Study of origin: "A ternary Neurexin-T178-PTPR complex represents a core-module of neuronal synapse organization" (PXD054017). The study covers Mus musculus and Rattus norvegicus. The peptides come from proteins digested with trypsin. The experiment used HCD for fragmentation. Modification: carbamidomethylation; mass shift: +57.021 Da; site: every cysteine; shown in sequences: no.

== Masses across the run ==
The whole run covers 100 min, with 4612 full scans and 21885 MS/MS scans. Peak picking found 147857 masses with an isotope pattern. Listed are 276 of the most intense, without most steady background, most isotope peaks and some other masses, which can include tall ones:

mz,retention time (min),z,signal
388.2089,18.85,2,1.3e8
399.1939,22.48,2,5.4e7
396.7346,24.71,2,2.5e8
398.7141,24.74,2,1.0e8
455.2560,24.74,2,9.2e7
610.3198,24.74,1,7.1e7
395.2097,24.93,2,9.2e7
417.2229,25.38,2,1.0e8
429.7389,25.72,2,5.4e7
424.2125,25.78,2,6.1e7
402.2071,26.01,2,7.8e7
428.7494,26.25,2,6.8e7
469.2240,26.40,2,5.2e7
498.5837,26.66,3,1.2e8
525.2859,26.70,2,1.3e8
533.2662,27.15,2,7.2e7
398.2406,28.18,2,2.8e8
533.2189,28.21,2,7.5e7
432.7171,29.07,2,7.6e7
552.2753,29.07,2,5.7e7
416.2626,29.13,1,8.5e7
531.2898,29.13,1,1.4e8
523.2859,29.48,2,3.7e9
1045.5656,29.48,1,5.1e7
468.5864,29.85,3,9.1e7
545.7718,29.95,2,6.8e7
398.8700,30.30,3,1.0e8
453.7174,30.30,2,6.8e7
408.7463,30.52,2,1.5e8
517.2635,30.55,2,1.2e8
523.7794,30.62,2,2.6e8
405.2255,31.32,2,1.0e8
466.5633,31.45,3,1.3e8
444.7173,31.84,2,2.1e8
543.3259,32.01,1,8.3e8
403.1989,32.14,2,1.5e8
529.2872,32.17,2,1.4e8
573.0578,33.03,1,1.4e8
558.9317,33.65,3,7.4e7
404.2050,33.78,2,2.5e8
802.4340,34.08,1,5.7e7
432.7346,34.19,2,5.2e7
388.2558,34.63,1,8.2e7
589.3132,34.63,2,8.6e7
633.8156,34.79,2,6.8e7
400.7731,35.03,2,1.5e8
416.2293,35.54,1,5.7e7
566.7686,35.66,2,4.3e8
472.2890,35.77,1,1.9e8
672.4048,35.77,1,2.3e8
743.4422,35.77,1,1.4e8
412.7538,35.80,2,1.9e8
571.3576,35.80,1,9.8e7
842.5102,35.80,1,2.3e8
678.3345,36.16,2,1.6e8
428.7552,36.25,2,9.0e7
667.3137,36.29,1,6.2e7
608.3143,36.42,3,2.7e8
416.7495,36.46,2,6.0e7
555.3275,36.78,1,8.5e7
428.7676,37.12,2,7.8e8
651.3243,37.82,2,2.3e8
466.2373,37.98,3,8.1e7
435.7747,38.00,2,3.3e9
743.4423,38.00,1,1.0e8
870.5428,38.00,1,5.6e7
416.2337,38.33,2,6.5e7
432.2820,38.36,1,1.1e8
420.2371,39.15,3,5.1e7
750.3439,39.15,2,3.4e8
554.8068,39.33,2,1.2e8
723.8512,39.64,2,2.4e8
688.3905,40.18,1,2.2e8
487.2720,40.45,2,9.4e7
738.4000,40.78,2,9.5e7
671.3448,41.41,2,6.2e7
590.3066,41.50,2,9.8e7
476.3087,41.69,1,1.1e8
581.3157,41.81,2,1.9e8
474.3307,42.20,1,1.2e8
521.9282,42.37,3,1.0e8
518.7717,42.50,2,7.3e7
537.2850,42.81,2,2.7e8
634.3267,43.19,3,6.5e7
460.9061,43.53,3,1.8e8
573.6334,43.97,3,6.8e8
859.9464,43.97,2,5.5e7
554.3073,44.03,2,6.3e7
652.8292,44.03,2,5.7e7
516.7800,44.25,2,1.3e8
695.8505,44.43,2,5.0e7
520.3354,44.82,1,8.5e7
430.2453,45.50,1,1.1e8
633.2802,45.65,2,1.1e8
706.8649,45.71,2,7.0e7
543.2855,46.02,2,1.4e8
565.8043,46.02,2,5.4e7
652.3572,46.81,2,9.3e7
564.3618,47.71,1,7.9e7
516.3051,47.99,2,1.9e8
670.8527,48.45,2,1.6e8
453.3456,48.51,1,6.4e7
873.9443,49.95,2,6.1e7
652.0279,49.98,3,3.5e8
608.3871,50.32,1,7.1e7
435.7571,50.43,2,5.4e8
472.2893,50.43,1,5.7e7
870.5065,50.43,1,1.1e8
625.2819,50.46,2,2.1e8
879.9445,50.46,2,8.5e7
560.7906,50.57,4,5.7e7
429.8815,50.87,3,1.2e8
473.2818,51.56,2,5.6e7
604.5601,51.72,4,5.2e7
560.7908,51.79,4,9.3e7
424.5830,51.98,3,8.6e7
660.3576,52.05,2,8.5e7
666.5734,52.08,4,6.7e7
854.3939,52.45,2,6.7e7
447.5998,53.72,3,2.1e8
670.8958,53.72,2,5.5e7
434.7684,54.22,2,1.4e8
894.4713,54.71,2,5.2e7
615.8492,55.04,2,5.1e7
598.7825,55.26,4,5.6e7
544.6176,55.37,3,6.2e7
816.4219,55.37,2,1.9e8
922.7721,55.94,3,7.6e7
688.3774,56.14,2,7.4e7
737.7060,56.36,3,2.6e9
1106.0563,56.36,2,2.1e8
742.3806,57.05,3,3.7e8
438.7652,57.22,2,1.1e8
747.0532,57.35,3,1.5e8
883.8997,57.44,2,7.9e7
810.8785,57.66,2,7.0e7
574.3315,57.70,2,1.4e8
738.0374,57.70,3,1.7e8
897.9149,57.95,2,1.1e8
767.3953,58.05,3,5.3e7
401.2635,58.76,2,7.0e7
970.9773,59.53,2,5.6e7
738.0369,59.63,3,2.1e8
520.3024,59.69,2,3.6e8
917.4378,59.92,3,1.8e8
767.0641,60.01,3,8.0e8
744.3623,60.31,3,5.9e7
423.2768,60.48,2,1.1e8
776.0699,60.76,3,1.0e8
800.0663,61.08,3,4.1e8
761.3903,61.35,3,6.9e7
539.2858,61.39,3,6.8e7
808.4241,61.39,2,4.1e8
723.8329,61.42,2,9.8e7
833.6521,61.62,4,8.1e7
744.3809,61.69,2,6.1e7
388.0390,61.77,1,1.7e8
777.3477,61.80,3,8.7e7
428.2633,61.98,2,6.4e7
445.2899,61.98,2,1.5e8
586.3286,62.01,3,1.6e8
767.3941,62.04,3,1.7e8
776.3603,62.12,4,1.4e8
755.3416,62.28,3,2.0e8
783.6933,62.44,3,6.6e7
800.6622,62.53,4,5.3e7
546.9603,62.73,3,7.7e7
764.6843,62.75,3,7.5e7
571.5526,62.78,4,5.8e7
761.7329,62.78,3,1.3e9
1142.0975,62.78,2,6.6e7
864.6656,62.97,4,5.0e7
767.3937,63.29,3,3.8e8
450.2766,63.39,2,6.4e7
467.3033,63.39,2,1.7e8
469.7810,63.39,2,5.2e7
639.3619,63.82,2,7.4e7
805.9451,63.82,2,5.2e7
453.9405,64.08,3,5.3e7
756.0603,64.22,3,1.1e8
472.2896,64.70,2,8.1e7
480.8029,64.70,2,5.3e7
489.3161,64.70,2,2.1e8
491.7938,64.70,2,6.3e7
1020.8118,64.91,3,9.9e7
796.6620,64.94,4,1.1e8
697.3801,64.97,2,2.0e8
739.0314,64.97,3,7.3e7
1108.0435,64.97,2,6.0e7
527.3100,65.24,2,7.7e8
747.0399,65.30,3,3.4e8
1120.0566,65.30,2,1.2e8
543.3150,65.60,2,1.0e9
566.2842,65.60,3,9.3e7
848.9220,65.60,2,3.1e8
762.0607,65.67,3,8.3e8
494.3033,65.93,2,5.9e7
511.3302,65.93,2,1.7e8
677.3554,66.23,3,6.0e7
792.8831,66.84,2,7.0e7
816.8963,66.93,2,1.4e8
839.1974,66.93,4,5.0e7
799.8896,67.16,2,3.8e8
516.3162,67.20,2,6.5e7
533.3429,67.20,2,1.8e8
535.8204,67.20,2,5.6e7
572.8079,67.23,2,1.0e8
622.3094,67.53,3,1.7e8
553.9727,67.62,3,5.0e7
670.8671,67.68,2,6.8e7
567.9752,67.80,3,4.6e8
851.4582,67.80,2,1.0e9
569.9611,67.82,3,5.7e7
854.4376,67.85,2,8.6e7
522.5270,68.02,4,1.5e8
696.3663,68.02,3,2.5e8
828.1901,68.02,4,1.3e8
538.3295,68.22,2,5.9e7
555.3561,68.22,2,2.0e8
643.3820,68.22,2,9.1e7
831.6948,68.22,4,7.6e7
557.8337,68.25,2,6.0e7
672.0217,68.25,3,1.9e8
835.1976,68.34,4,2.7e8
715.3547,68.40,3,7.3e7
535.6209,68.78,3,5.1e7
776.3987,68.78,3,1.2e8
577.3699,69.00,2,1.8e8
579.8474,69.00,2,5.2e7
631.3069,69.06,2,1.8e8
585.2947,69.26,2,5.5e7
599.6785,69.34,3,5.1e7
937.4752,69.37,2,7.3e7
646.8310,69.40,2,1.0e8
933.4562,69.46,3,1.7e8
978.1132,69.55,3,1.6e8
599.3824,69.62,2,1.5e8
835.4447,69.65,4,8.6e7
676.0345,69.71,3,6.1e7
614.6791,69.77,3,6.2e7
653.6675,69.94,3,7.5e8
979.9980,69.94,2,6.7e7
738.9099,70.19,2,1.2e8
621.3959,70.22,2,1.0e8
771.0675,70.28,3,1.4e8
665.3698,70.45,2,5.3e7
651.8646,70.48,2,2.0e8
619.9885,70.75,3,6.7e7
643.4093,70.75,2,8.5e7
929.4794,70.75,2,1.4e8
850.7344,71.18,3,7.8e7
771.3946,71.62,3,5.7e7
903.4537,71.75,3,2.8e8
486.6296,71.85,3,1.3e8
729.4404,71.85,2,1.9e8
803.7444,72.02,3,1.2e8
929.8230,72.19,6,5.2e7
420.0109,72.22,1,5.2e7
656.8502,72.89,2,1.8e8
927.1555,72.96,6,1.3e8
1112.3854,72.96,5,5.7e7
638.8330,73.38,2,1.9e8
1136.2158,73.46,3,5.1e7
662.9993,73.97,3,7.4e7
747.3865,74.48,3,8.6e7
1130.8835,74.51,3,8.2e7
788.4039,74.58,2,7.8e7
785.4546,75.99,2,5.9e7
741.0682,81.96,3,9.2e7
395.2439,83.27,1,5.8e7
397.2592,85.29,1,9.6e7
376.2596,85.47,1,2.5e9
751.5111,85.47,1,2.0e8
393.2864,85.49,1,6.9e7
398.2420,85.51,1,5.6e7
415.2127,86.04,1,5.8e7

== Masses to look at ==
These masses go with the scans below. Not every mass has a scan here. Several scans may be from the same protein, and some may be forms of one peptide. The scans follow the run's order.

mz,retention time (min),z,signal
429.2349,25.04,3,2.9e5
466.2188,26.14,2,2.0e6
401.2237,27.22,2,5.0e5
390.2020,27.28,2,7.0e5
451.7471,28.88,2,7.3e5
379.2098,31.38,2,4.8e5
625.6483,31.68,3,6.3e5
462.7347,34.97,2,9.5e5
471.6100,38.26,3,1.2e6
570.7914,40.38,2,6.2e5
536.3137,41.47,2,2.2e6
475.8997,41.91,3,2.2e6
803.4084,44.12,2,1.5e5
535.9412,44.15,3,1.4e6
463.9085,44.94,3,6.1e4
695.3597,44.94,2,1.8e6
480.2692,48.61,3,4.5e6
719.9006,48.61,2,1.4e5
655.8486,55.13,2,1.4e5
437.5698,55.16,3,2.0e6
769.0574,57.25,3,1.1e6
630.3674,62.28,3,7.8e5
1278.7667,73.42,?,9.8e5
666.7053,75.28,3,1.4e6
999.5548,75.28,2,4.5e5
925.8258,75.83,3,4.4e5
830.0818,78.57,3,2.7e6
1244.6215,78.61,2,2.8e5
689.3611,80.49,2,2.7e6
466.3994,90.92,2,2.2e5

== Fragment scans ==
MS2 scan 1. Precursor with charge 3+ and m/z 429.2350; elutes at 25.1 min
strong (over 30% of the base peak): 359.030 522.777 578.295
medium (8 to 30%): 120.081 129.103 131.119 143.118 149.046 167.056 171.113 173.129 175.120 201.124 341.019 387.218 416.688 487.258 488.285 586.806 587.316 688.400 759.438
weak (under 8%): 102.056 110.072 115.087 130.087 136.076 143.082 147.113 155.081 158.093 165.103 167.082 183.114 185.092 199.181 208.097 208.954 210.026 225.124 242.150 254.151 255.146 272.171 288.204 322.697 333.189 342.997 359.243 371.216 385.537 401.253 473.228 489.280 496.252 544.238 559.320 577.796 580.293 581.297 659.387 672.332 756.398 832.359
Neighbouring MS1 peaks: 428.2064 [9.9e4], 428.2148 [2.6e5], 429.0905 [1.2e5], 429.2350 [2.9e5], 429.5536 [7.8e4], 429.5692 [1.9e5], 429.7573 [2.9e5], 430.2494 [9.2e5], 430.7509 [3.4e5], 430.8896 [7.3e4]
Matched peaks: 175.120 y1 +R; 288.204 y2 +I; 359.243 y3 +A; 488.285 y4 +E; 322.697 y5^2 +R; 387.218 y6^2 +E; 487.258 y8^2 +AE; 522.777 y9^2 +A; 586.806 y10^2 +Q; 242.150 b2 +LQ; 158.093 y1-NH3; 756.398 y6-NH3; 577.796 y10-H2O^2; 578.295 y10-NH3^2; 225.124 b2-NH3; 544.238 EERE internal; 102.056 E immonium
Interpretation: LQAAEEREAIR
Est. probability: 99%
Source protein: Serine/threonine-protein phosphatase (Ppp3cc, E2CWF0, Rattus norvegicus)

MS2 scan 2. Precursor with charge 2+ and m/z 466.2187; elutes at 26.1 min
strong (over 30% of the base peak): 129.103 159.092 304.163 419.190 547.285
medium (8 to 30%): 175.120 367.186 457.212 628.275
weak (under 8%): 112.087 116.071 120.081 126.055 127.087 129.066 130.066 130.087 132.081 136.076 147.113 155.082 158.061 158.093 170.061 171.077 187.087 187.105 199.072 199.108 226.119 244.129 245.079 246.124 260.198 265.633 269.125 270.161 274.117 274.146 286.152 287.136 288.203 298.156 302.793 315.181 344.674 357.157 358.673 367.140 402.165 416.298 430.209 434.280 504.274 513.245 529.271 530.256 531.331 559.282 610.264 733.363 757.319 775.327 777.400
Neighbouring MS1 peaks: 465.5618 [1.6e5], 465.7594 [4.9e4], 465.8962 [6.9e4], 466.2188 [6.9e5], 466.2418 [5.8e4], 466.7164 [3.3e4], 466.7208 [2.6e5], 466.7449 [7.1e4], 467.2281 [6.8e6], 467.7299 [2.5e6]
Matched peaks: 175.120 y1 +R; 304.163 y2 +E; 419.190 y3 +D; 547.285 y4 +K; 274.146 y4^2; 733.363 y5 +W; 367.186 y5^2; 199.072 b2 +(-17.03)-QS; 513.245 b4 +WK; 628.275 b5 +D; 757.319 b6 +E; 158.093 y1-NH3; 286.152 y2-H2O; 287.136 y2-NH3; 402.165 y3-NH3; 529.271 y4-H2O; 530.256 y4-NH3; 265.633 y4-NH3^2; 358.673 y5-NH3^2; 367.140 b3-H2O; 610.264 b5-H2O; 171.077 a2; 357.157 a3; 457.212 parent-H2O^2; 244.129 KD internal; 245.079 DE internal; 246.124 SW-CO internal; 274.117 SW internal; 315.181 WK internal; 430.209 WKD internal; 112.087 R-NH3 immonium; 159.092 W immonium
Interpretation: (-17.03)-QSWKDER
Est. probability: 99%
Source protein: Gamma-aminobutyric acid receptor subunit alpha-1 (Gabra1, P62812, Mus musculus) (or a close relative)

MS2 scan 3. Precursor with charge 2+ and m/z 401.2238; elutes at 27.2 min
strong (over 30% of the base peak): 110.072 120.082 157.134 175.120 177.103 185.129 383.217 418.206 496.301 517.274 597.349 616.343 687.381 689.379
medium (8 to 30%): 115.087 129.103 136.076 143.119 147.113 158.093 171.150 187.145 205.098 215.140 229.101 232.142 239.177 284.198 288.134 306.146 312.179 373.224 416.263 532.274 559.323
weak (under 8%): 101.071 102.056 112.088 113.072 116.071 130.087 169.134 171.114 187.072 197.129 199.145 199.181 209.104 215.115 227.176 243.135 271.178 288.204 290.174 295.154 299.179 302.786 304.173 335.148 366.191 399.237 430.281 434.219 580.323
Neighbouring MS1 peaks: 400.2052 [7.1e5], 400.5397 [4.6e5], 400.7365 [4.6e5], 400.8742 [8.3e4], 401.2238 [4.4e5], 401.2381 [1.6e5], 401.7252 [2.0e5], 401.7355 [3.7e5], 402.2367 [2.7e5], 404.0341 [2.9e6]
Matched peaks: 175.120 y1 +R; 312.179 y2 +H; 383.217 y3 +A; 496.301 y4 +I; 597.349 y5 +T; 299.179 y5^2; 205.098 b2 +GF; 306.146 b3 +T; 158.093 y1-NH3; 295.154 y2-NH3; 366.191 y3-NH3; 580.323 y5-NH3; 290.174 y5-H2O^2; 288.134 b3-H2O; 177.103 a2; 157.134 IA-CO internal; 185.129 IA internal; 187.145 TI-CO internal; 197.129 TI-H2O internal; 209.104 AH internal; 215.140 TI internal; 110.072 H immonium; 112.088 R-NH3 immonium; 120.082 F immonium
Interpretation: GFTIAHR
Est. probability: 98%
Source protein: Serine/threonine-protein phosphatase (Ppp3cc, E2CWF0, Rattus norvegicus)

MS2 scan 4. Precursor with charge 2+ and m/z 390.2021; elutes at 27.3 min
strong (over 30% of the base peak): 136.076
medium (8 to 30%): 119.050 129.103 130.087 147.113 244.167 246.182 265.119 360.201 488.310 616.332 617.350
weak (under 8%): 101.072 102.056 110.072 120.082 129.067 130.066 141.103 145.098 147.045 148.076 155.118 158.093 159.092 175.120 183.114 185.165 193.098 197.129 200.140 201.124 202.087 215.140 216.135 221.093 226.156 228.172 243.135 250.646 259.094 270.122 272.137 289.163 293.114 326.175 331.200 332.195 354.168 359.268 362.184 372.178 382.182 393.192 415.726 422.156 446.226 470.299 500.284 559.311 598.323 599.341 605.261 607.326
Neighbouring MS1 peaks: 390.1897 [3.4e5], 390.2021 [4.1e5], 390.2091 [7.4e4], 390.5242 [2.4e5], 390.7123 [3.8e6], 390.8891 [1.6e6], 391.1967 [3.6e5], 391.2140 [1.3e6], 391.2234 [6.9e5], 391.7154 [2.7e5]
Matched peaks: 147.113 y1 +K; 244.167 y2 +P; 331.200 y3 +S; 446.226 y4 +D; 559.311 y5 +L; 616.332 y6 +G; 221.093 b2 +YG; 129.103 y1-H2O; 130.087 y1-NH3; 226.156 y2-H2O; 598.323 y6-H2O; 193.098 a2; 136.076 Y immonium
Interpretation: YGLDSPK
Est. probability: 99%
Source protein: E3 ubiquitin-protein ligase RNF130 (Rnf130, Q8VEM1, Mus musculus)

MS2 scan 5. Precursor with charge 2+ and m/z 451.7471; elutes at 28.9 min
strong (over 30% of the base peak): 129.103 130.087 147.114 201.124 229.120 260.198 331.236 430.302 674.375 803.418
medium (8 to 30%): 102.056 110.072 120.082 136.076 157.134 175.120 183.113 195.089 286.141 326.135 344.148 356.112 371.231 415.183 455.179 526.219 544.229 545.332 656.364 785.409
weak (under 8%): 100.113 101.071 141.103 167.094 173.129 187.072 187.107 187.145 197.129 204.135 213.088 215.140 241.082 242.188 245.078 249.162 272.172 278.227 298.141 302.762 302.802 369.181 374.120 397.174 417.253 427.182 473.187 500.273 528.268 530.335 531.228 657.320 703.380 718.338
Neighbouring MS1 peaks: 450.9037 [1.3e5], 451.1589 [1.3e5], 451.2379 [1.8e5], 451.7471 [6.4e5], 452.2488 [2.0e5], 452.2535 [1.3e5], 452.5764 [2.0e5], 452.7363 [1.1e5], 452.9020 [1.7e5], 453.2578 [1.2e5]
Matched peaks: 147.114 y1 +K; 260.198 y2 +L; 331.236 y3 +A; 430.302 y4 +V; 545.332 y5 +D; 674.375 y6 +E; 803.418 y7 +E; 229.120 b2 +VE; 473.187 b4 +ED; 129.103 y1-H2O; 130.087 y1-NH3; 242.188 y2-H2O; 656.364 y6-H2O; 785.409 y7-H2O; 455.179 b4-H2O; 201.124 a2; 245.078 ED internal; 286.141 DVA internal; 326.135 EDV-H2O internal; 344.148 EDV internal; 356.112 EED-H2O internal; 374.120 EED internal; 415.183 EDVA internal; 102.056 E immonium
Interpretation: VEEDVALK
Est. probability: 99%
Source protein: Serine/threonine-protein phosphatase (Ppp3cc, E2CWF0, Rattus norvegicus)

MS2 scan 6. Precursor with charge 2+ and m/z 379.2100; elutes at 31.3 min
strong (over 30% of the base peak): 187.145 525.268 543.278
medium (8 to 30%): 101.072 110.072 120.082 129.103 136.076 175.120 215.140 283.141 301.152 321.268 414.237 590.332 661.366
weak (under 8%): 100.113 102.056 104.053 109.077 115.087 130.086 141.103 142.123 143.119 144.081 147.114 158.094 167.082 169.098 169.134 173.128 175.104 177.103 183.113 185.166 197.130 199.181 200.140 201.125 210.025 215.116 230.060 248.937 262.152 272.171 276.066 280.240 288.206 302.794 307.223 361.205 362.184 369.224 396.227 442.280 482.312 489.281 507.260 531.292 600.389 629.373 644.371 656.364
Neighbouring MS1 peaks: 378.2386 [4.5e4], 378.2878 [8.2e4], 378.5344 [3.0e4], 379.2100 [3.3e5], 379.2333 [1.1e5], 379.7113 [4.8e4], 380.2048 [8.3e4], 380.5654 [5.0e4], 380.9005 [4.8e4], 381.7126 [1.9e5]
Matched peaks: 147.114 y1 +K; 301.152 y3 +D(-18.01)G; 414.237 y4 +L; 543.278 y5 +E; 656.364 y6 +I; 215.140 b2 +TI; 129.103 y1-H2O; 130.086 y1-NH3; 283.141 y3-H2O; 396.227 y4-H2O; 525.268 y5-H2O; 197.130 b2-H2O; 187.145 a2; 102.056 E immonium
Interpretation: TIELD(-18.01)GK
Est. probability: 45%
Runners-up: TLEID(-18.01)GK (prob. 45%); something unlisted (prob. 10%)
Source protein: Ras-related protein Rab-1A (Rab1a, P62821, Mus musculus) (or a close relative)

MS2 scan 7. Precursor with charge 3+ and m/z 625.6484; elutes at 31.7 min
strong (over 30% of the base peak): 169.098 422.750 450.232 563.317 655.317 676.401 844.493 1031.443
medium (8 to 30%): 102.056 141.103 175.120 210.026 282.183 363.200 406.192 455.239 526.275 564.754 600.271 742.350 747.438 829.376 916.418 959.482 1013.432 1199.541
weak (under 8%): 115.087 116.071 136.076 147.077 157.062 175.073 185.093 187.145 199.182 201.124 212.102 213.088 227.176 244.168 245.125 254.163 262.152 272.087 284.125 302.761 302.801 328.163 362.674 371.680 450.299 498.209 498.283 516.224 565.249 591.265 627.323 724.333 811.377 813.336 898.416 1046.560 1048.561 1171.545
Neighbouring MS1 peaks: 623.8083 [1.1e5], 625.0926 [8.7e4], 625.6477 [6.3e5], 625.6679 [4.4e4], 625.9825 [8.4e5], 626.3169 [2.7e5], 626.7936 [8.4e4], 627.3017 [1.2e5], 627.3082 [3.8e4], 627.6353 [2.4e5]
Matched peaks: 175.120 y1 +R; 262.152 y2 +S; 363.200 y3 +T; 450.232 y4 +S; 563.317 y5 +L; 676.401 y6 +I; 747.438 y7 +A; 844.493 y8 +P; 422.750 y8^2; 1046.560 y10 +SD; 254.163 b2 +RP; 455.239 b4 +SN; 526.275 b5 +A; 655.317 b6 +E; 328.163 b6^2; 742.350 b7 +S; 371.680 b7^2; 829.376 b8 +S; 916.418 b9 +S; 1031.443 b10 +D; 516.224 b10^2; 564.754 b11^2 +P; 1199.541 b12 +A; 600.271 b12^2; 245.125 y2-NH3; 724.333 b7-H2O; 362.674 b7-H2O^2; 406.192 b8-H2O^2; 1013.432 b10-H2O; 591.265 b12-H2O^2; 498.283 a5; 627.323 a6; 1171.545 a12; 141.103 PA-CO internal; 147.077 SS-CO internal; 157.062 SS-H2O internal; 169.098 PA internal; 175.073 SS internal; 185.093 PS internal; 199.182 IL-CO internal; 201.124 LS internal; 213.088 DP internal; 227.176 IL internal; 282.183 PAI internal; 284.125 DPA internal; 102.056 E immonium
Interpretation: RPSNAESSSDPAILSTSR
Est. probability: 99%
Source protein: CST complex subunit STN1 (Stn1, Q6AYD2, Rattus norvegicus)

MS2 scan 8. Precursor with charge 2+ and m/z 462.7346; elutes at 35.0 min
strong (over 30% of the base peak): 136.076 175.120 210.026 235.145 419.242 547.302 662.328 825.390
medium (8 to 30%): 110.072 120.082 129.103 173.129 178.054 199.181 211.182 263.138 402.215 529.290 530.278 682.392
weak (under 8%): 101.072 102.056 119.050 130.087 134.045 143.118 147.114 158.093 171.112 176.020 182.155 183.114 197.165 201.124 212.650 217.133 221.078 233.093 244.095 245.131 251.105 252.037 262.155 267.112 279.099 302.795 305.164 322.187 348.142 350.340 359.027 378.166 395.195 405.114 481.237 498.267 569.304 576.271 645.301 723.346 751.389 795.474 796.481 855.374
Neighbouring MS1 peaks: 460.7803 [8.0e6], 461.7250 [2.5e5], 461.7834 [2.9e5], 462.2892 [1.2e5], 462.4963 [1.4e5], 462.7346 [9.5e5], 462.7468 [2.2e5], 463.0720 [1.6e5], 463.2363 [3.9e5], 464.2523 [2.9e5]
Matched peaks: 175.120 y1 +R; 322.187 y2 +F; 419.242 y3 +P; 547.302 y4 +Q; 662.328 y5 +D; 825.390 y6 +Y; 263.138 b2 +VY; 378.166 b3 +D; 158.093 y1-NH3; 305.164 y2-NH3; 402.215 y3-NH3; 529.290 y4-H2O; 530.278 y4-NH3; 645.301 y5-NH3; 245.131 b2-H2O; 235.145 a2; 244.095 DQ internal; 251.105 YD-CO internal; 279.099 YD internal; 101.072 Q immonium; 120.082 F immonium; 136.076 Y immonium
Interpretation: VYDQPFR
Est. probability: 99%
Source protein: CST complex subunit STN1 (Stn1, Q6AYD2, Rattus norvegicus)

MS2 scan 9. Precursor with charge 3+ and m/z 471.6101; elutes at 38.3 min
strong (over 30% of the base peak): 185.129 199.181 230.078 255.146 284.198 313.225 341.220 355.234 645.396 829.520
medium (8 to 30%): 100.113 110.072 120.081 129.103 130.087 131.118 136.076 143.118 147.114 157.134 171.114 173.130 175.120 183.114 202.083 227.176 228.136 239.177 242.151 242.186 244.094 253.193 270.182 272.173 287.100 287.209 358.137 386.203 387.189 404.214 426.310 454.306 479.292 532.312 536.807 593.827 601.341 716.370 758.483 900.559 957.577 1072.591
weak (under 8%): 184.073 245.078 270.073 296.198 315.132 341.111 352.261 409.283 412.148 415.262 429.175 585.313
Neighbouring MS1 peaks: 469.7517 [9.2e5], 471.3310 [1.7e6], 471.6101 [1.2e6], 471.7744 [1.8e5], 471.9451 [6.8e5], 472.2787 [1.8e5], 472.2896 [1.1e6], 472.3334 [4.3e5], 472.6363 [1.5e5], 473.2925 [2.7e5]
Matched peaks: 147.114 y1 +K; 404.214 y3 +QE; 532.312 y4 +K; 645.396 y5 +L; 758.483 y6 +I; 829.520 y7 +A; 415.262 y7^2; 900.559 y8 +A; 957.577 y9 +G; 479.292 y9^2; 1072.591 y10 +D; 536.807 y10^2; 593.827 y11^2 +N; 227.176 b2 +II; 341.220 b3 +N; 129.103 y1-H2O; 130.087 y1-NH3; 386.203 y3-H2O; 387.189 y3-NH3; 585.313 y11-NH3^2; 199.181 a2; 313.225 a3; 244.094 DGA internal; 287.100 NDG internal; 315.132 DGAA internal; 358.137 NDGA internal; 426.310 AILK internal
Interpretation: IINDGAAILKQEK
Est. probability: 99%
Source protein: Serine/threonine-protein phosphatase (Ppp3cc, E2CWF0, Rattus norvegicus)

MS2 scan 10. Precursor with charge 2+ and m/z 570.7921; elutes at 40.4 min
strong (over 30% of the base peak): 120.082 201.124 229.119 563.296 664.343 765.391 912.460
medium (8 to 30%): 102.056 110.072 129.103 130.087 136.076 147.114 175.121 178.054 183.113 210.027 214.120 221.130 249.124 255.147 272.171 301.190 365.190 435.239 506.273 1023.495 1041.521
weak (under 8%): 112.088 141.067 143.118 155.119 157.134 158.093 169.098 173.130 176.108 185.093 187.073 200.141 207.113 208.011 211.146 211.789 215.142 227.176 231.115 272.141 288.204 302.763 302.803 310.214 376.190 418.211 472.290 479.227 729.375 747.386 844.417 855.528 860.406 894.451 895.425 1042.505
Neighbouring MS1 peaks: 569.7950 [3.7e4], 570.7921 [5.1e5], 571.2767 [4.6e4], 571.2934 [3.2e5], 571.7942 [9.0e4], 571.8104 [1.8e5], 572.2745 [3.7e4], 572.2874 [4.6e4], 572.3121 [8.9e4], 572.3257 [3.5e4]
Matched peaks: 175.121 y1 +R; 272.171 y2 +P; 435.239 y3 +Y; 506.273 y4 +A; 563.296 y5 +G; 664.343 y6 +T; 765.391 y7 +T; 912.460 y8 +F; 1041.521 y9 +E; 229.119 b2 +VE; 376.190 b3 +F; 158.093 y1-NH3; 255.147 y2-NH3; 418.211 y3-NH3; 747.386 y7-H2O; 894.451 y8-H2O; 895.425 y8-NH3; 1023.495 y9-H2O; 201.124 a2; 221.130 FT-CO internal; 231.115 FT-H2O internal; 249.124 FT internal; 102.056 E immonium; 112.088 R-NH3 immonium; 120.082 F immonium; 136.076 Y immonium
Interpretation: VEFTTGAYPR
Est. probability: 99%
Source protein: Gamma-aminobutyric acid receptor subunit beta-1 (Gabrb1, P50571, Mus musculus)

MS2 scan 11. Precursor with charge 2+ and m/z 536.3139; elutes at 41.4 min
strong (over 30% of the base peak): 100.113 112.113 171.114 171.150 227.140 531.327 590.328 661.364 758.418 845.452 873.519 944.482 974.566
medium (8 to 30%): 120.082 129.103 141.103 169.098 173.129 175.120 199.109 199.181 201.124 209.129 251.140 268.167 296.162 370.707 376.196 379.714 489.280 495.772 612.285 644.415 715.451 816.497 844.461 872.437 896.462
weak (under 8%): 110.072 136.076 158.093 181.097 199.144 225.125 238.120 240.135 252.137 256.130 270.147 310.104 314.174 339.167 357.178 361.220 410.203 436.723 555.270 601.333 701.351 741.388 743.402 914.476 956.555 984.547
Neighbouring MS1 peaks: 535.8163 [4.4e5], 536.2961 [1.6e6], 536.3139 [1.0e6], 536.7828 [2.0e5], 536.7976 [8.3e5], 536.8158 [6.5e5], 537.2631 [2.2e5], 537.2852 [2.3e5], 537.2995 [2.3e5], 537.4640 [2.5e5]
Matched peaks: 175.120 y1 +R; 361.220 y3 +SV; 531.327 y5 +GI; 644.415 y6 +L; 715.451 y7 +A; 816.497 y8 +T; 873.519 y9 +G; 974.566 y10 +T; 199.109 b2 +PT; 256.130 b3 +G; 357.178 b4 +T; 158.093 y1-NH3; 956.555 y10-H2O; 181.097 b2-H2O; 238.120 b3-H2O; 339.167 b4-H2O; 410.203 b5-H2O; 171.114 a2
Interpretation: PTGTALGISVR
Est. probability: 99%
Source protein: Cerebellin-1 (Cbln1, Q9R171, Mus musculus)

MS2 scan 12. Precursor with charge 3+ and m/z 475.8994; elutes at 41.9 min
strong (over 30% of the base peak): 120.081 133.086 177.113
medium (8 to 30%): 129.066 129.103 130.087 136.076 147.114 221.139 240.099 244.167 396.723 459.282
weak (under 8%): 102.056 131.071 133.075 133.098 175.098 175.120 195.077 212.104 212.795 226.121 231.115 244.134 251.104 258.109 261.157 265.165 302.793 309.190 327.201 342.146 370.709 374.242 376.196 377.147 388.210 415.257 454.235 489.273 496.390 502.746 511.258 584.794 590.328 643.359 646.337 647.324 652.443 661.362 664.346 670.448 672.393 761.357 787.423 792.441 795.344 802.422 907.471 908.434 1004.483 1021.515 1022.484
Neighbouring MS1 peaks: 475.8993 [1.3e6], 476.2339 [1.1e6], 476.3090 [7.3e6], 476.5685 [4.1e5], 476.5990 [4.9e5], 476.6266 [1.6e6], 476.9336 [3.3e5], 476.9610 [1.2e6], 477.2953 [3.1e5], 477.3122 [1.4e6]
Matched peaks: 147.114 y1 +K; 261.157 y2 +N; 374.242 y3 +L; 489.273 y4 +D; 792.441 y6 +FR; 396.723 y6^2; 907.471 y7 +D; 454.235 y7^2; 1021.515 y8 +N; 511.258 y8^2; 584.794 y9^2 +F; 258.109 b2 +EQ; 129.103 y1-H2O; 130.087 y1-NH3; 244.134 y2-NH3; 388.210 y6-NH3^2; 1004.483 y8-NH3; 502.746 y8-NH3^2; 240.099 b2-H2O; 102.056 a1; 377.147 FND internal; 120.081 F immonium
Interpretation: EQFNDFRDLNK
Est. probability: 99%
Source protein: Reticulocalbin-1 (Rcn1, Q05186, Mus musculus)

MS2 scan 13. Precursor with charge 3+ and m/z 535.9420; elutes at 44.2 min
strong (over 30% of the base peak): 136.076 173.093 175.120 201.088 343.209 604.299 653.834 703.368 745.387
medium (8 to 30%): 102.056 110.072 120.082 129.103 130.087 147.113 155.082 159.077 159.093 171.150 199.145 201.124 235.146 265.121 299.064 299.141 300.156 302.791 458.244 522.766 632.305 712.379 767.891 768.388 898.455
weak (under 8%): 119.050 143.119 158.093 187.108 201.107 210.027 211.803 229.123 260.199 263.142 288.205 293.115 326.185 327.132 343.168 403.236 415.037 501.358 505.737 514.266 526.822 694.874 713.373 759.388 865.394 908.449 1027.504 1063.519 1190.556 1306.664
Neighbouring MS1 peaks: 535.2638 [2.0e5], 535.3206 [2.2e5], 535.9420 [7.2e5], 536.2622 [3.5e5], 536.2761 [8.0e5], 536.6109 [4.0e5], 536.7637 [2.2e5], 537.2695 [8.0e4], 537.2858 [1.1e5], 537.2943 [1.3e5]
Matched peaks: 175.120 y1 +R; 343.209 y3 +PA; 458.244 y7^2; 522.766 y8^2 +E; 604.299 y9^2 +Y; 1306.664 y10 +V; 653.834 y10^2; 703.368 y11^2 +V; 767.891 y12^2 +E; 201.088 b2 +AE; 300.156 b3 +V; 632.305 b10^2; 158.093 y1-NH3; 326.185 y3-NH3; 712.379 y6-NH3; 898.455 y7-NH3; 1027.504 y8-NH3; 1190.556 y9-NH3; 173.093 a2; 171.150 VV-CO internal; 199.145 VV internal; 235.146 VY-CO internal; 263.142 VY internal; 265.121 YE-CO internal; 293.115 YE internal; 102.056 E immonium; 136.076 Y immonium; 159.093 W immonium; 768.388 y12^2+i
Interpretation: AEVVYEWTREPAR
Est. probability: 99%
Source protein: Gamma-aminobutyric acid receptor subunit alpha-1 (Gabra1, P62812, Mus musculus)

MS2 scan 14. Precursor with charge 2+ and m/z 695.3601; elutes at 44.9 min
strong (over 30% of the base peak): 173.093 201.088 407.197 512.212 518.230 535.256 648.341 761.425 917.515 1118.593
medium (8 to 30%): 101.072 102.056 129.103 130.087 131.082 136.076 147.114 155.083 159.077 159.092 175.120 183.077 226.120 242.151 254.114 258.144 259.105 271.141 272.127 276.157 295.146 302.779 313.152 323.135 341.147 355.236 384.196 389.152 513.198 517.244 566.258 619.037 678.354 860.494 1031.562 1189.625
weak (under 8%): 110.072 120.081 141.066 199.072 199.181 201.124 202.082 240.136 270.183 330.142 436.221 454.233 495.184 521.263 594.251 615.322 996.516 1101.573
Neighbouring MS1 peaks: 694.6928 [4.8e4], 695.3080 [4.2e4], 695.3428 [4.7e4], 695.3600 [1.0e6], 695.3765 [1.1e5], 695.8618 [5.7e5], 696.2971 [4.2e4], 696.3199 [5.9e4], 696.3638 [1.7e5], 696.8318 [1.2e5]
Matched peaks: 147.114 y1 +K; 276.157 y2 +E; 407.197 y3 +M; 535.256 y4 +Q; 648.341 y5 +I; 761.425 y6 +L; 860.494 y7 +V; 917.515 y8 +G; 1031.562 y9 +N; 1118.593 y10 +S; 1189.625 y11 +A; 201.088 b2 +EA; 272.127 b3 +A; 129.103 y1-H2O; 130.087 y1-NH3; 258.144 y2-H2O; 517.244 y4-H2O; 518.230 y4-NH3; 1101.573 y10-NH3; 183.077 b2-H2O; 254.114 b3-H2O; 341.147 b4-H2O; 512.212 b6-H2O; 513.198 b6-NH3; 102.056 a1; 173.093 a2; 131.082 AS-CO internal; 141.066 AS-H2O internal; 159.077 AS internal; 202.082 SN internal; 242.151 IQ internal; 259.105 SNG internal; 270.183 GVL internal; 271.141 NGV internal; 330.142 ASNG internal; 355.236 LIQ internal; 389.152 QME internal; 101.072 Q immonium
Interpretation: EAASNGVLIQMEK
Est. probability: 99%
Source protein: Cerebellin-1 (Cbln1, Q9R171, Mus musculus)

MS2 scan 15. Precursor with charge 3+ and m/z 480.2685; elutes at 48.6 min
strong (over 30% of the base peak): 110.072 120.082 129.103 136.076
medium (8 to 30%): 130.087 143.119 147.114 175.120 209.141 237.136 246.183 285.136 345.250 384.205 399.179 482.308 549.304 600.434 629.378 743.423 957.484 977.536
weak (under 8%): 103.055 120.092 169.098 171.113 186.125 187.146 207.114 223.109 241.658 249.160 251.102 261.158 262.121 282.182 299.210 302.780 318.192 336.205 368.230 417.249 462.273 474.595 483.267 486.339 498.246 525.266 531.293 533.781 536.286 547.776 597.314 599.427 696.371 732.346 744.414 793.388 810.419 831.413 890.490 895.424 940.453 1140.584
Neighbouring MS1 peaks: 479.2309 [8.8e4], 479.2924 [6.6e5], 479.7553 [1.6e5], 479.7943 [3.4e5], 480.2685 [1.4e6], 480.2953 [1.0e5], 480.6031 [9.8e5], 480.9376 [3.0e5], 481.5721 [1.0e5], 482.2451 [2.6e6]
Matched peaks: 147.114 y1 +K; 246.183 y2 +V; 345.250 y3 +V; 482.308 y4 +H; 241.658 y4^2; 629.378 y5 +F; 743.423 y6 +N; 890.490 y7 +F; 977.536 y8 +S; 1140.584 y9 +Y; 186.125 b2 +KG; 299.210 b3 +I; 462.273 b4 +Y; 549.304 b5 +S; 696.371 b6 +F; 810.419 b7 +N; 957.484 b8 +F; 547.776 b9^2 +H; 597.314 b10^2 +V; 129.103 y1-H2O; 130.087 y1-NH3; 169.098 b2-NH3; 282.182 b3-NH3; 531.293 b5-H2O; 793.388 b7-NH3; 940.453 b8-NH3; 474.595 parent-NH3^3; 143.119 GI-CO internal; 171.113 GI internal; 209.141 HV-CO internal; 223.109 YS-CO internal; 237.136 HV internal; 251.102 YS internal; 262.121 FN internal; 285.136 FH internal; 336.205 HVV internal; 384.205 FHV internal; 399.179 NFH internal; 498.246 NFHV internal; 110.072 H immonium; 120.082 F immonium; 136.076 Y immonium
Interpretation: KGIYSFNFHVVK
Est. probability: 99%
Source protein: Cerebellin-1 (Cbln1, Q9R171, Mus musculus)

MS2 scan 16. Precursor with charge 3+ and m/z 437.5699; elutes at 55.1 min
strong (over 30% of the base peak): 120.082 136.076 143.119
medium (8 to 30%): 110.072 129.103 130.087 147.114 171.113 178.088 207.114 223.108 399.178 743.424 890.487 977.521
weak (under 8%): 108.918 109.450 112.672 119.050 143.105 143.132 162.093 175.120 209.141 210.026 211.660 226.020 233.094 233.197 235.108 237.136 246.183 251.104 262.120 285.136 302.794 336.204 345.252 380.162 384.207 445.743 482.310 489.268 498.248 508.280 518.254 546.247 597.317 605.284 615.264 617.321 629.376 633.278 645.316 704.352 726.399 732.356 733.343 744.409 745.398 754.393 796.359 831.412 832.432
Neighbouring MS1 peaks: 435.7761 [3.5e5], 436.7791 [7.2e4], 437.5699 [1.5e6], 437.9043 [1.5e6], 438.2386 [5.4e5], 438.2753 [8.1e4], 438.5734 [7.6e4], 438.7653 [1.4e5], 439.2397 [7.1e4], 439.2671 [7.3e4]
Relative to scan 15, this peptide measures about 128.10 Da lighter. Recurring here: scan 15's y1, y2, y3, y4, y5, y6, y7 and y8. Shifted by that mass: scan 15's b3 to 171.113 (b2 here).
Matched peaks: 147.114 y1 +K; 246.183 y2 +V; 345.252 y3 +V; 482.310 y4 +H; 629.376 y5 +F; 743.424 y6 +N; 890.487 y7 +F; 445.743 y7^2; 977.521 y8 +S; 489.268 y8^2; 171.113 b2 +GI; 129.103 y1-H2O; 130.087 y1-NH3; 726.399 y6-NH3; 143.119 a2; 207.114 SF-CO internal; 209.141 HV-CO internal; 223.108 YS-CO internal; 233.094 YS-H2O internal; 235.108 SF internal; 237.136 HV internal; 251.104 YS internal; 262.120 FN internal; 285.136 FH internal; 336.204 HVV internal; 384.207 FHV internal; 399.178 NFH internal; 498.248 NFHV internal; 546.247 FNFH internal; 110.072 H immonium; 120.082 F immonium; 136.076 Y immonium
Interpretation: GIYSFNFHVVK
Est. probability: 99%
Source protein: Cerebellin-1 (Cbln1, Q9R171, Mus musculus)

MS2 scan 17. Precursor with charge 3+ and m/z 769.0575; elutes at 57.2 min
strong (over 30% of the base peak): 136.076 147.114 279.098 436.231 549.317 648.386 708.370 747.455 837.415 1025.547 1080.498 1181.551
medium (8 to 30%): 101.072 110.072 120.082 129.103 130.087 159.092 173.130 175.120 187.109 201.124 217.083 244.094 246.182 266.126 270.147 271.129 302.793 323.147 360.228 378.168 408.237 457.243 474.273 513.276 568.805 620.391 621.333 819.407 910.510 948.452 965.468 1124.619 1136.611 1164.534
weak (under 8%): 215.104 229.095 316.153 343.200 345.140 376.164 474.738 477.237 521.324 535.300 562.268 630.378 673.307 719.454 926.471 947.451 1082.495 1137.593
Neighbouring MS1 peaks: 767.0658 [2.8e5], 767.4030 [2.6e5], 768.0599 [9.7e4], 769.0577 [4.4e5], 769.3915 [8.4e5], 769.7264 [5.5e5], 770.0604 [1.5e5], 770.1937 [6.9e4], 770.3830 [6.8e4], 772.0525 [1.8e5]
Matched peaks: 147.114 y1 +K; 246.182 y2 +V; 360.228 y3 +N; 474.273 y4 +N; 621.333 y5 +F; 708.370 y6 +S; 837.415 y7 +E; 965.468 y8 +Q; 1080.498 y9 +D; 1181.551 y10 +T; 266.126 b3 +GAH; 323.147 b4 +G; 436.231 b5 +I; 549.317 b6 +I; 648.386 b7 +V; 747.455 b8 +V; 910.510 b9 +Y; 1025.547 b10 +D; 513.276 b10^2; 1124.619 b11 +V; 129.103 y1-H2O; 130.087 y1-NH3; 343.200 y3-NH3; 457.243 y4-NH3; 819.407 y7-H2O; 948.452 y8-NH3; 1164.534 y10-NH3; 926.471 y16-H2O^2; 630.378 b7-H2O; 101.072 a2; 408.237 a5; 521.324 a6; 620.391 a7; 173.130 VT-CO internal; 187.109 DV-CO internal; 201.124 VT internal; 215.104 DV internal; 217.083 TD internal; 229.095 NN internal; 244.094 DQ internal; 279.098 YD internal; 316.153 DVT internal; 345.140 TDQ internal; 376.164 FNN internal; 378.168 VYD internal; 477.237 VVYD internal; 110.072 H immonium; 120.082 F immonium; 136.076 Y immonium
Interpretation: GAHGIIVVYDVTDQESFNNVK
Est. probability: 99%
Source protein: Ras-related protein Rab-1A (Rab1a, P62821, Mus musculus)

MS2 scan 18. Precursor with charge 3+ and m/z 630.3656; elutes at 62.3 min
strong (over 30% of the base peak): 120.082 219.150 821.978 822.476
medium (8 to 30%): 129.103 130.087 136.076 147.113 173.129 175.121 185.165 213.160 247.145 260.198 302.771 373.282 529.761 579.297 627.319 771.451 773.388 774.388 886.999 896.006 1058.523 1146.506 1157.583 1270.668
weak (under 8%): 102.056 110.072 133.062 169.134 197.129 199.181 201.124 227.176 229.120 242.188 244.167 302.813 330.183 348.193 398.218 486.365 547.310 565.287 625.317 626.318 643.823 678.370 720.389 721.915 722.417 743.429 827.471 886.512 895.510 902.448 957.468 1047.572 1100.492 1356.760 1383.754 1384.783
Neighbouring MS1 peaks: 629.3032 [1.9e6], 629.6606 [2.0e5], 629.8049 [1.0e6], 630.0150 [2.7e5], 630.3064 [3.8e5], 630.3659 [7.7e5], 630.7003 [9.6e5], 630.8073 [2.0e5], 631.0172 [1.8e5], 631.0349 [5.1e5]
Matched peaks: 147.113 y1 +K; 260.198 y2 +L; 373.282 y3 +I; 486.365 y4 +L; 721.915 y12^2; 771.451 y13^2 +V; 821.978 y14^2 +T; 895.510 y15^2 +F; 247.145 b2 +VF; 348.193 b3 +T; 129.103 y1-H2O; 130.087 y1-NH3; 242.188 y2-H2O; 886.512 y15-H2O^2; 886.999 y15-NH3^2; 330.183 b3-H2O; 643.823 b11-H2O^2; 219.150 a2; 173.129 TV-CO internal; 185.165 VL-CO internal; 199.181 LI-CO internal; 201.124 TV internal; 213.160 VL internal; 227.176 LI internal; 102.056 E immonium; 120.082 F immonium; 722.417 y12^2+i; 822.476 y14^2+i; 896.006 y15^2+i
Interpretation: VFTVLREESENVLILK
Est. probability: 99%
Source protein: Serine/threonine-protein phosphatase (Ppp3cc, E2CWF0, Rattus norvegicus)

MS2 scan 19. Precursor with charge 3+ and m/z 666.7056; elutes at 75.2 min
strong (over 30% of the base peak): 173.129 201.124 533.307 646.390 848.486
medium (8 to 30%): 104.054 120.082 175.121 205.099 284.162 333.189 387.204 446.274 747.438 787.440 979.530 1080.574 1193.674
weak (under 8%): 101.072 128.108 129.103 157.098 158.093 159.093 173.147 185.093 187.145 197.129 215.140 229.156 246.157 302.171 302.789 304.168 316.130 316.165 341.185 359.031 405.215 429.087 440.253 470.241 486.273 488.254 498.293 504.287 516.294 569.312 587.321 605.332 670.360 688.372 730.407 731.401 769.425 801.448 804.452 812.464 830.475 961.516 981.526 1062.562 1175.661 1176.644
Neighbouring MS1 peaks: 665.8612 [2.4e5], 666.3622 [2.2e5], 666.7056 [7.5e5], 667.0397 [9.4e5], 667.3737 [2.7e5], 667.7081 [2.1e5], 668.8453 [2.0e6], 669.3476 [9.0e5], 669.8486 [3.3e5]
Matched peaks: 175.121 y1 +R; 246.157 y2 +A; 333.189 y3 +S; 446.274 y4 +I; 533.307 y5 +S; 646.390 y6 +L; 747.438 y7 +T; 848.486 y8 +T; 979.530 y9 +M; 1080.574 y10 +T; 201.124 b2 +TV; 405.215 b4 +FG; 504.287 b5 +V; 605.332 b6 +T; 158.093 y1-NH3; 316.165 y3-NH3; 730.407 y7-NH3; 830.475 y8-H2O; 961.516 y9-H2O; 1062.562 y10-H2O; 1175.661 y11-H2O; 1176.644 y11-NH3; 387.204 b4-H2O; 486.273 b5-H2O; 587.321 b6-H2O; 688.372 b7-H2O; 787.440 b8-H2O; 173.129 a2; 129.103 GV-CO internal; 157.098 GV internal; 187.145 LT-CO internal; 197.129 LT-H2O internal; 205.099 FG internal; 215.140 LT internal; 284.162 VTT-H2O internal; 302.171 VTT internal; 304.168 VFG internal; 104.054 M immonium; 120.082 F immonium
Interpretation: TVFGVTTVLTMTTLSISAR
Est. probability: 99%
Source protein: Gamma-aminobutyric acid receptor subunit alpha-1 (Gabra1, P62812, Mus musculus) (or a close relative)

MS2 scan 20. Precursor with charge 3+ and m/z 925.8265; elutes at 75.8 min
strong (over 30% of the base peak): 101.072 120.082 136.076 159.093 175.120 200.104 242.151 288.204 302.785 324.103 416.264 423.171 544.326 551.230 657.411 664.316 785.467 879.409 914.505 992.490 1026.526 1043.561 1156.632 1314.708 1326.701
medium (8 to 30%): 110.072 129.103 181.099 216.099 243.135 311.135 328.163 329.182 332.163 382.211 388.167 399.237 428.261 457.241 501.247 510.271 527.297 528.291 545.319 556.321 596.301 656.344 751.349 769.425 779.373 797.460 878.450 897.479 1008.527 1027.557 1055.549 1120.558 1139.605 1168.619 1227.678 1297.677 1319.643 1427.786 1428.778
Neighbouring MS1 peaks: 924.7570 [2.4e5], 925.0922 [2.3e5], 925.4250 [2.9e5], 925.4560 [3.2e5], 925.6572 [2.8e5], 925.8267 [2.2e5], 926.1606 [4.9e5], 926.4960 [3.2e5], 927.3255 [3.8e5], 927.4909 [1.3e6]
Matched peaks: -
Interpretation: unassigned

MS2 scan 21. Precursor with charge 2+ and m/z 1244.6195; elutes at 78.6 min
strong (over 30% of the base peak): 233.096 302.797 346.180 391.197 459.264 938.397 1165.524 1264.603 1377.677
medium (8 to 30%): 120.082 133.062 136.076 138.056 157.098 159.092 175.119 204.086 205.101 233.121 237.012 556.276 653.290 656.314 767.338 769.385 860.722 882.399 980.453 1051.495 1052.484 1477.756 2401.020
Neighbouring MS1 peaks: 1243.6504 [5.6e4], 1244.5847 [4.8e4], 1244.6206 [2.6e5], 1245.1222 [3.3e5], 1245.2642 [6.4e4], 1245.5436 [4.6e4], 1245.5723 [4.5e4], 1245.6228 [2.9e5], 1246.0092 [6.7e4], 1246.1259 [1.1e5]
Matched peaks: 175.119 y1 +R; 391.197 y3 +SE; 653.290 y5 +FD; 767.338 y6 +N; 938.397 y8 +GN; 1165.524 y10 +NI; 1264.603 y11 +V; 1377.677 y12 +L; 233.096 b2 +TM; 346.180 b3 +I; 459.264 b4 +I; 205.101 a2; 120.082 F immonium; 136.076 Y immonium
Interpretation: TMIIYFDQVLVNIGNNFDSER
Est. probability: 99%
Source protein: Cerebellin-1 (Cbln1, Q9R171, Mus musculus)

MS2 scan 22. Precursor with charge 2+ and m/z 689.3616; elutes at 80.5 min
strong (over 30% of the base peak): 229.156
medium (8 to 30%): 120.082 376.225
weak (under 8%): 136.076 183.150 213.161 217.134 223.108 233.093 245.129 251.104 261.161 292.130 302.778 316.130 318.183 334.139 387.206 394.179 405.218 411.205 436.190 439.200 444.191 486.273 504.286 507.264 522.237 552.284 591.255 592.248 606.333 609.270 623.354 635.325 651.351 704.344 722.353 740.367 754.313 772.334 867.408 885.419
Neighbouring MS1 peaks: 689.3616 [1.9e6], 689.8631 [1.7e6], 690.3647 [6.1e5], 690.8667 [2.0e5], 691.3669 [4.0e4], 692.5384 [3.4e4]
Matched peaks: 229.156 y2 +PL; 376.225 y3 +F; 251.104 b2 +YS; 233.093 b2-H2O; 334.139 b3-H2O; 772.334 b7-H2O; 885.419 b8-H2O; 223.108 a2; 213.161 LV internal; 217.134 FP-CO internal; 245.129 FP internal; 261.161 FL internal; 292.130 FSG internal; 318.183 GFL internal; 439.200 FSGF internal; 120.082 F immonium; 136.076 Y immonium
Interpretation: YSTFSGFLVFPL
Est. probability: 90%
Source protein: Cerebellin-1 (Cbln1, Q9R171, Mus musculus) (or a close relative)

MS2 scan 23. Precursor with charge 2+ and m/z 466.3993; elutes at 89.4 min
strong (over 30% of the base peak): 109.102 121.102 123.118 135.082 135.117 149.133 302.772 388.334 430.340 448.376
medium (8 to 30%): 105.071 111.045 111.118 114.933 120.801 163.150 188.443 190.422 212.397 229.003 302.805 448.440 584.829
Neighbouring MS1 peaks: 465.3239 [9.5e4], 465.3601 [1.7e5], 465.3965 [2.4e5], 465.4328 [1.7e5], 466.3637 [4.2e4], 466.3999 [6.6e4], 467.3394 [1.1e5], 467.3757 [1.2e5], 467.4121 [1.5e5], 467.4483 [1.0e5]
Matched peaks: -
Interpretation: unknown

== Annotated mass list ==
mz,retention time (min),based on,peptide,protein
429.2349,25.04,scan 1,LQAAEEREAIR,Ppp3cc
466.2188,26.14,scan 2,(-17.03)-QSWKDER,Gabra1 (or a close relative)
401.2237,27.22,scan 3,GFTIAHR,Ppp3cc
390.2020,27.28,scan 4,YGLDSPK,Rnf130
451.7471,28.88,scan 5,VEEDVALK,Ppp3cc
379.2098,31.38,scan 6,TIELD(-18.01)GK (I or L uncertain),Rab1a (or a close relative)
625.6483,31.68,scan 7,RPSNAESSSDPAILSTSR,Stn1
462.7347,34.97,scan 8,VYDQPFR,Stn1
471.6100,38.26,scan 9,IINDGAAILKQEK,Ppp3cc
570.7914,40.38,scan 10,VEFTTGAYPR,Gabrb1
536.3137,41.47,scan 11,PTGTALGISVR,Cbln1
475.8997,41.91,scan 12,EQFNDFRDLNK,Rcn1
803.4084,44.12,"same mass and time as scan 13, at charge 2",AEVVYEWTREPAR,Gabra1
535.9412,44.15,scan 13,AEVVYEWTREPAR,Gabra1
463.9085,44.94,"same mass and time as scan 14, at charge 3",EAASNGVLIQMEK,Cbln1
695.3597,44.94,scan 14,EAASNGVLIQMEK,Cbln1
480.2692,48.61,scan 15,KGIYSFNFHVVK,Cbln1
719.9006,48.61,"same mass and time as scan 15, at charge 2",KGIYSFNFHVVK,Cbln1
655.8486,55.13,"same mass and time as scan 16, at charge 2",GIYSFNFHVVK,Cbln1
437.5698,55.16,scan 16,GIYSFNFHVVK,Cbln1
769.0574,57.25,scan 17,GAHGIIVVYDVTDQESFNNVK,Rab1a
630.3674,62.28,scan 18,VFTVLREESENVLILK,Ppp3cc
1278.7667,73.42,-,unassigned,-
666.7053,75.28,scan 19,TVFGVTTVLTMTTLSISAR,Gabra1 (or a close relative)
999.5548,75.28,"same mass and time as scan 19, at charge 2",TVFGVTTVLTMTTLSISAR,Gabra1 (or a close relative)
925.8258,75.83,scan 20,unassigned,-
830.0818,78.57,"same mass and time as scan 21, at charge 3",TMIIYFDQVLVNIGNNFDSER,Cbln1
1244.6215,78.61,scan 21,TMIIYFDQVLVNIGNNFDSER,Cbln1
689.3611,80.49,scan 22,YSTFSGFLVFPL,Cbln1 (or a close relative)
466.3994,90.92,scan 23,unassigned,-

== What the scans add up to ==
- Scans 1, 3, 5, 9 and 18: 5 peptides of Serine/threonine-protein phosphatase (Ppp3cc, E2CWF0, Rattus norvegicus). These scans cover residues 52-72, 411-426 and 451-468 of its 515 residues.
- Scans 2, 13 and 19: 3 peptides of Gamma-aminobutyric acid receptor subunit alpha-1 (Gabra1, P62812, Mus musculus). These scans cover residues 94-100, 191-203 and 282-300 of its 455 residues. 2 of the peptides could also come from a close relative.
- Scans 6 and 17: 2 peptides of Ras-related protein Rab-1A (Rab1a, P62821, Mus musculus). These scans cover residues 52-58 and 83-103 of its 205 residues. 1 of the peptides could also come from a close relative.
- Scans 7 and 8: 2 peptides of CST complex subunit STN1 (Stn1, Q6AYD2, Rattus norvegicus). These scans cover residues 98-115 and 187-193 of its 408 residues.
- Scans 11, 14, 15, 16, 21 and 22: 6 peptides of Cerebellin-1 (Cbln1, Q9R171, Mus musculus). These scans cover residues 46-56, 81-101, 109-120, 151-163 and 182-193 of its 193 residues. 1 of the peptides could also come from a close relative.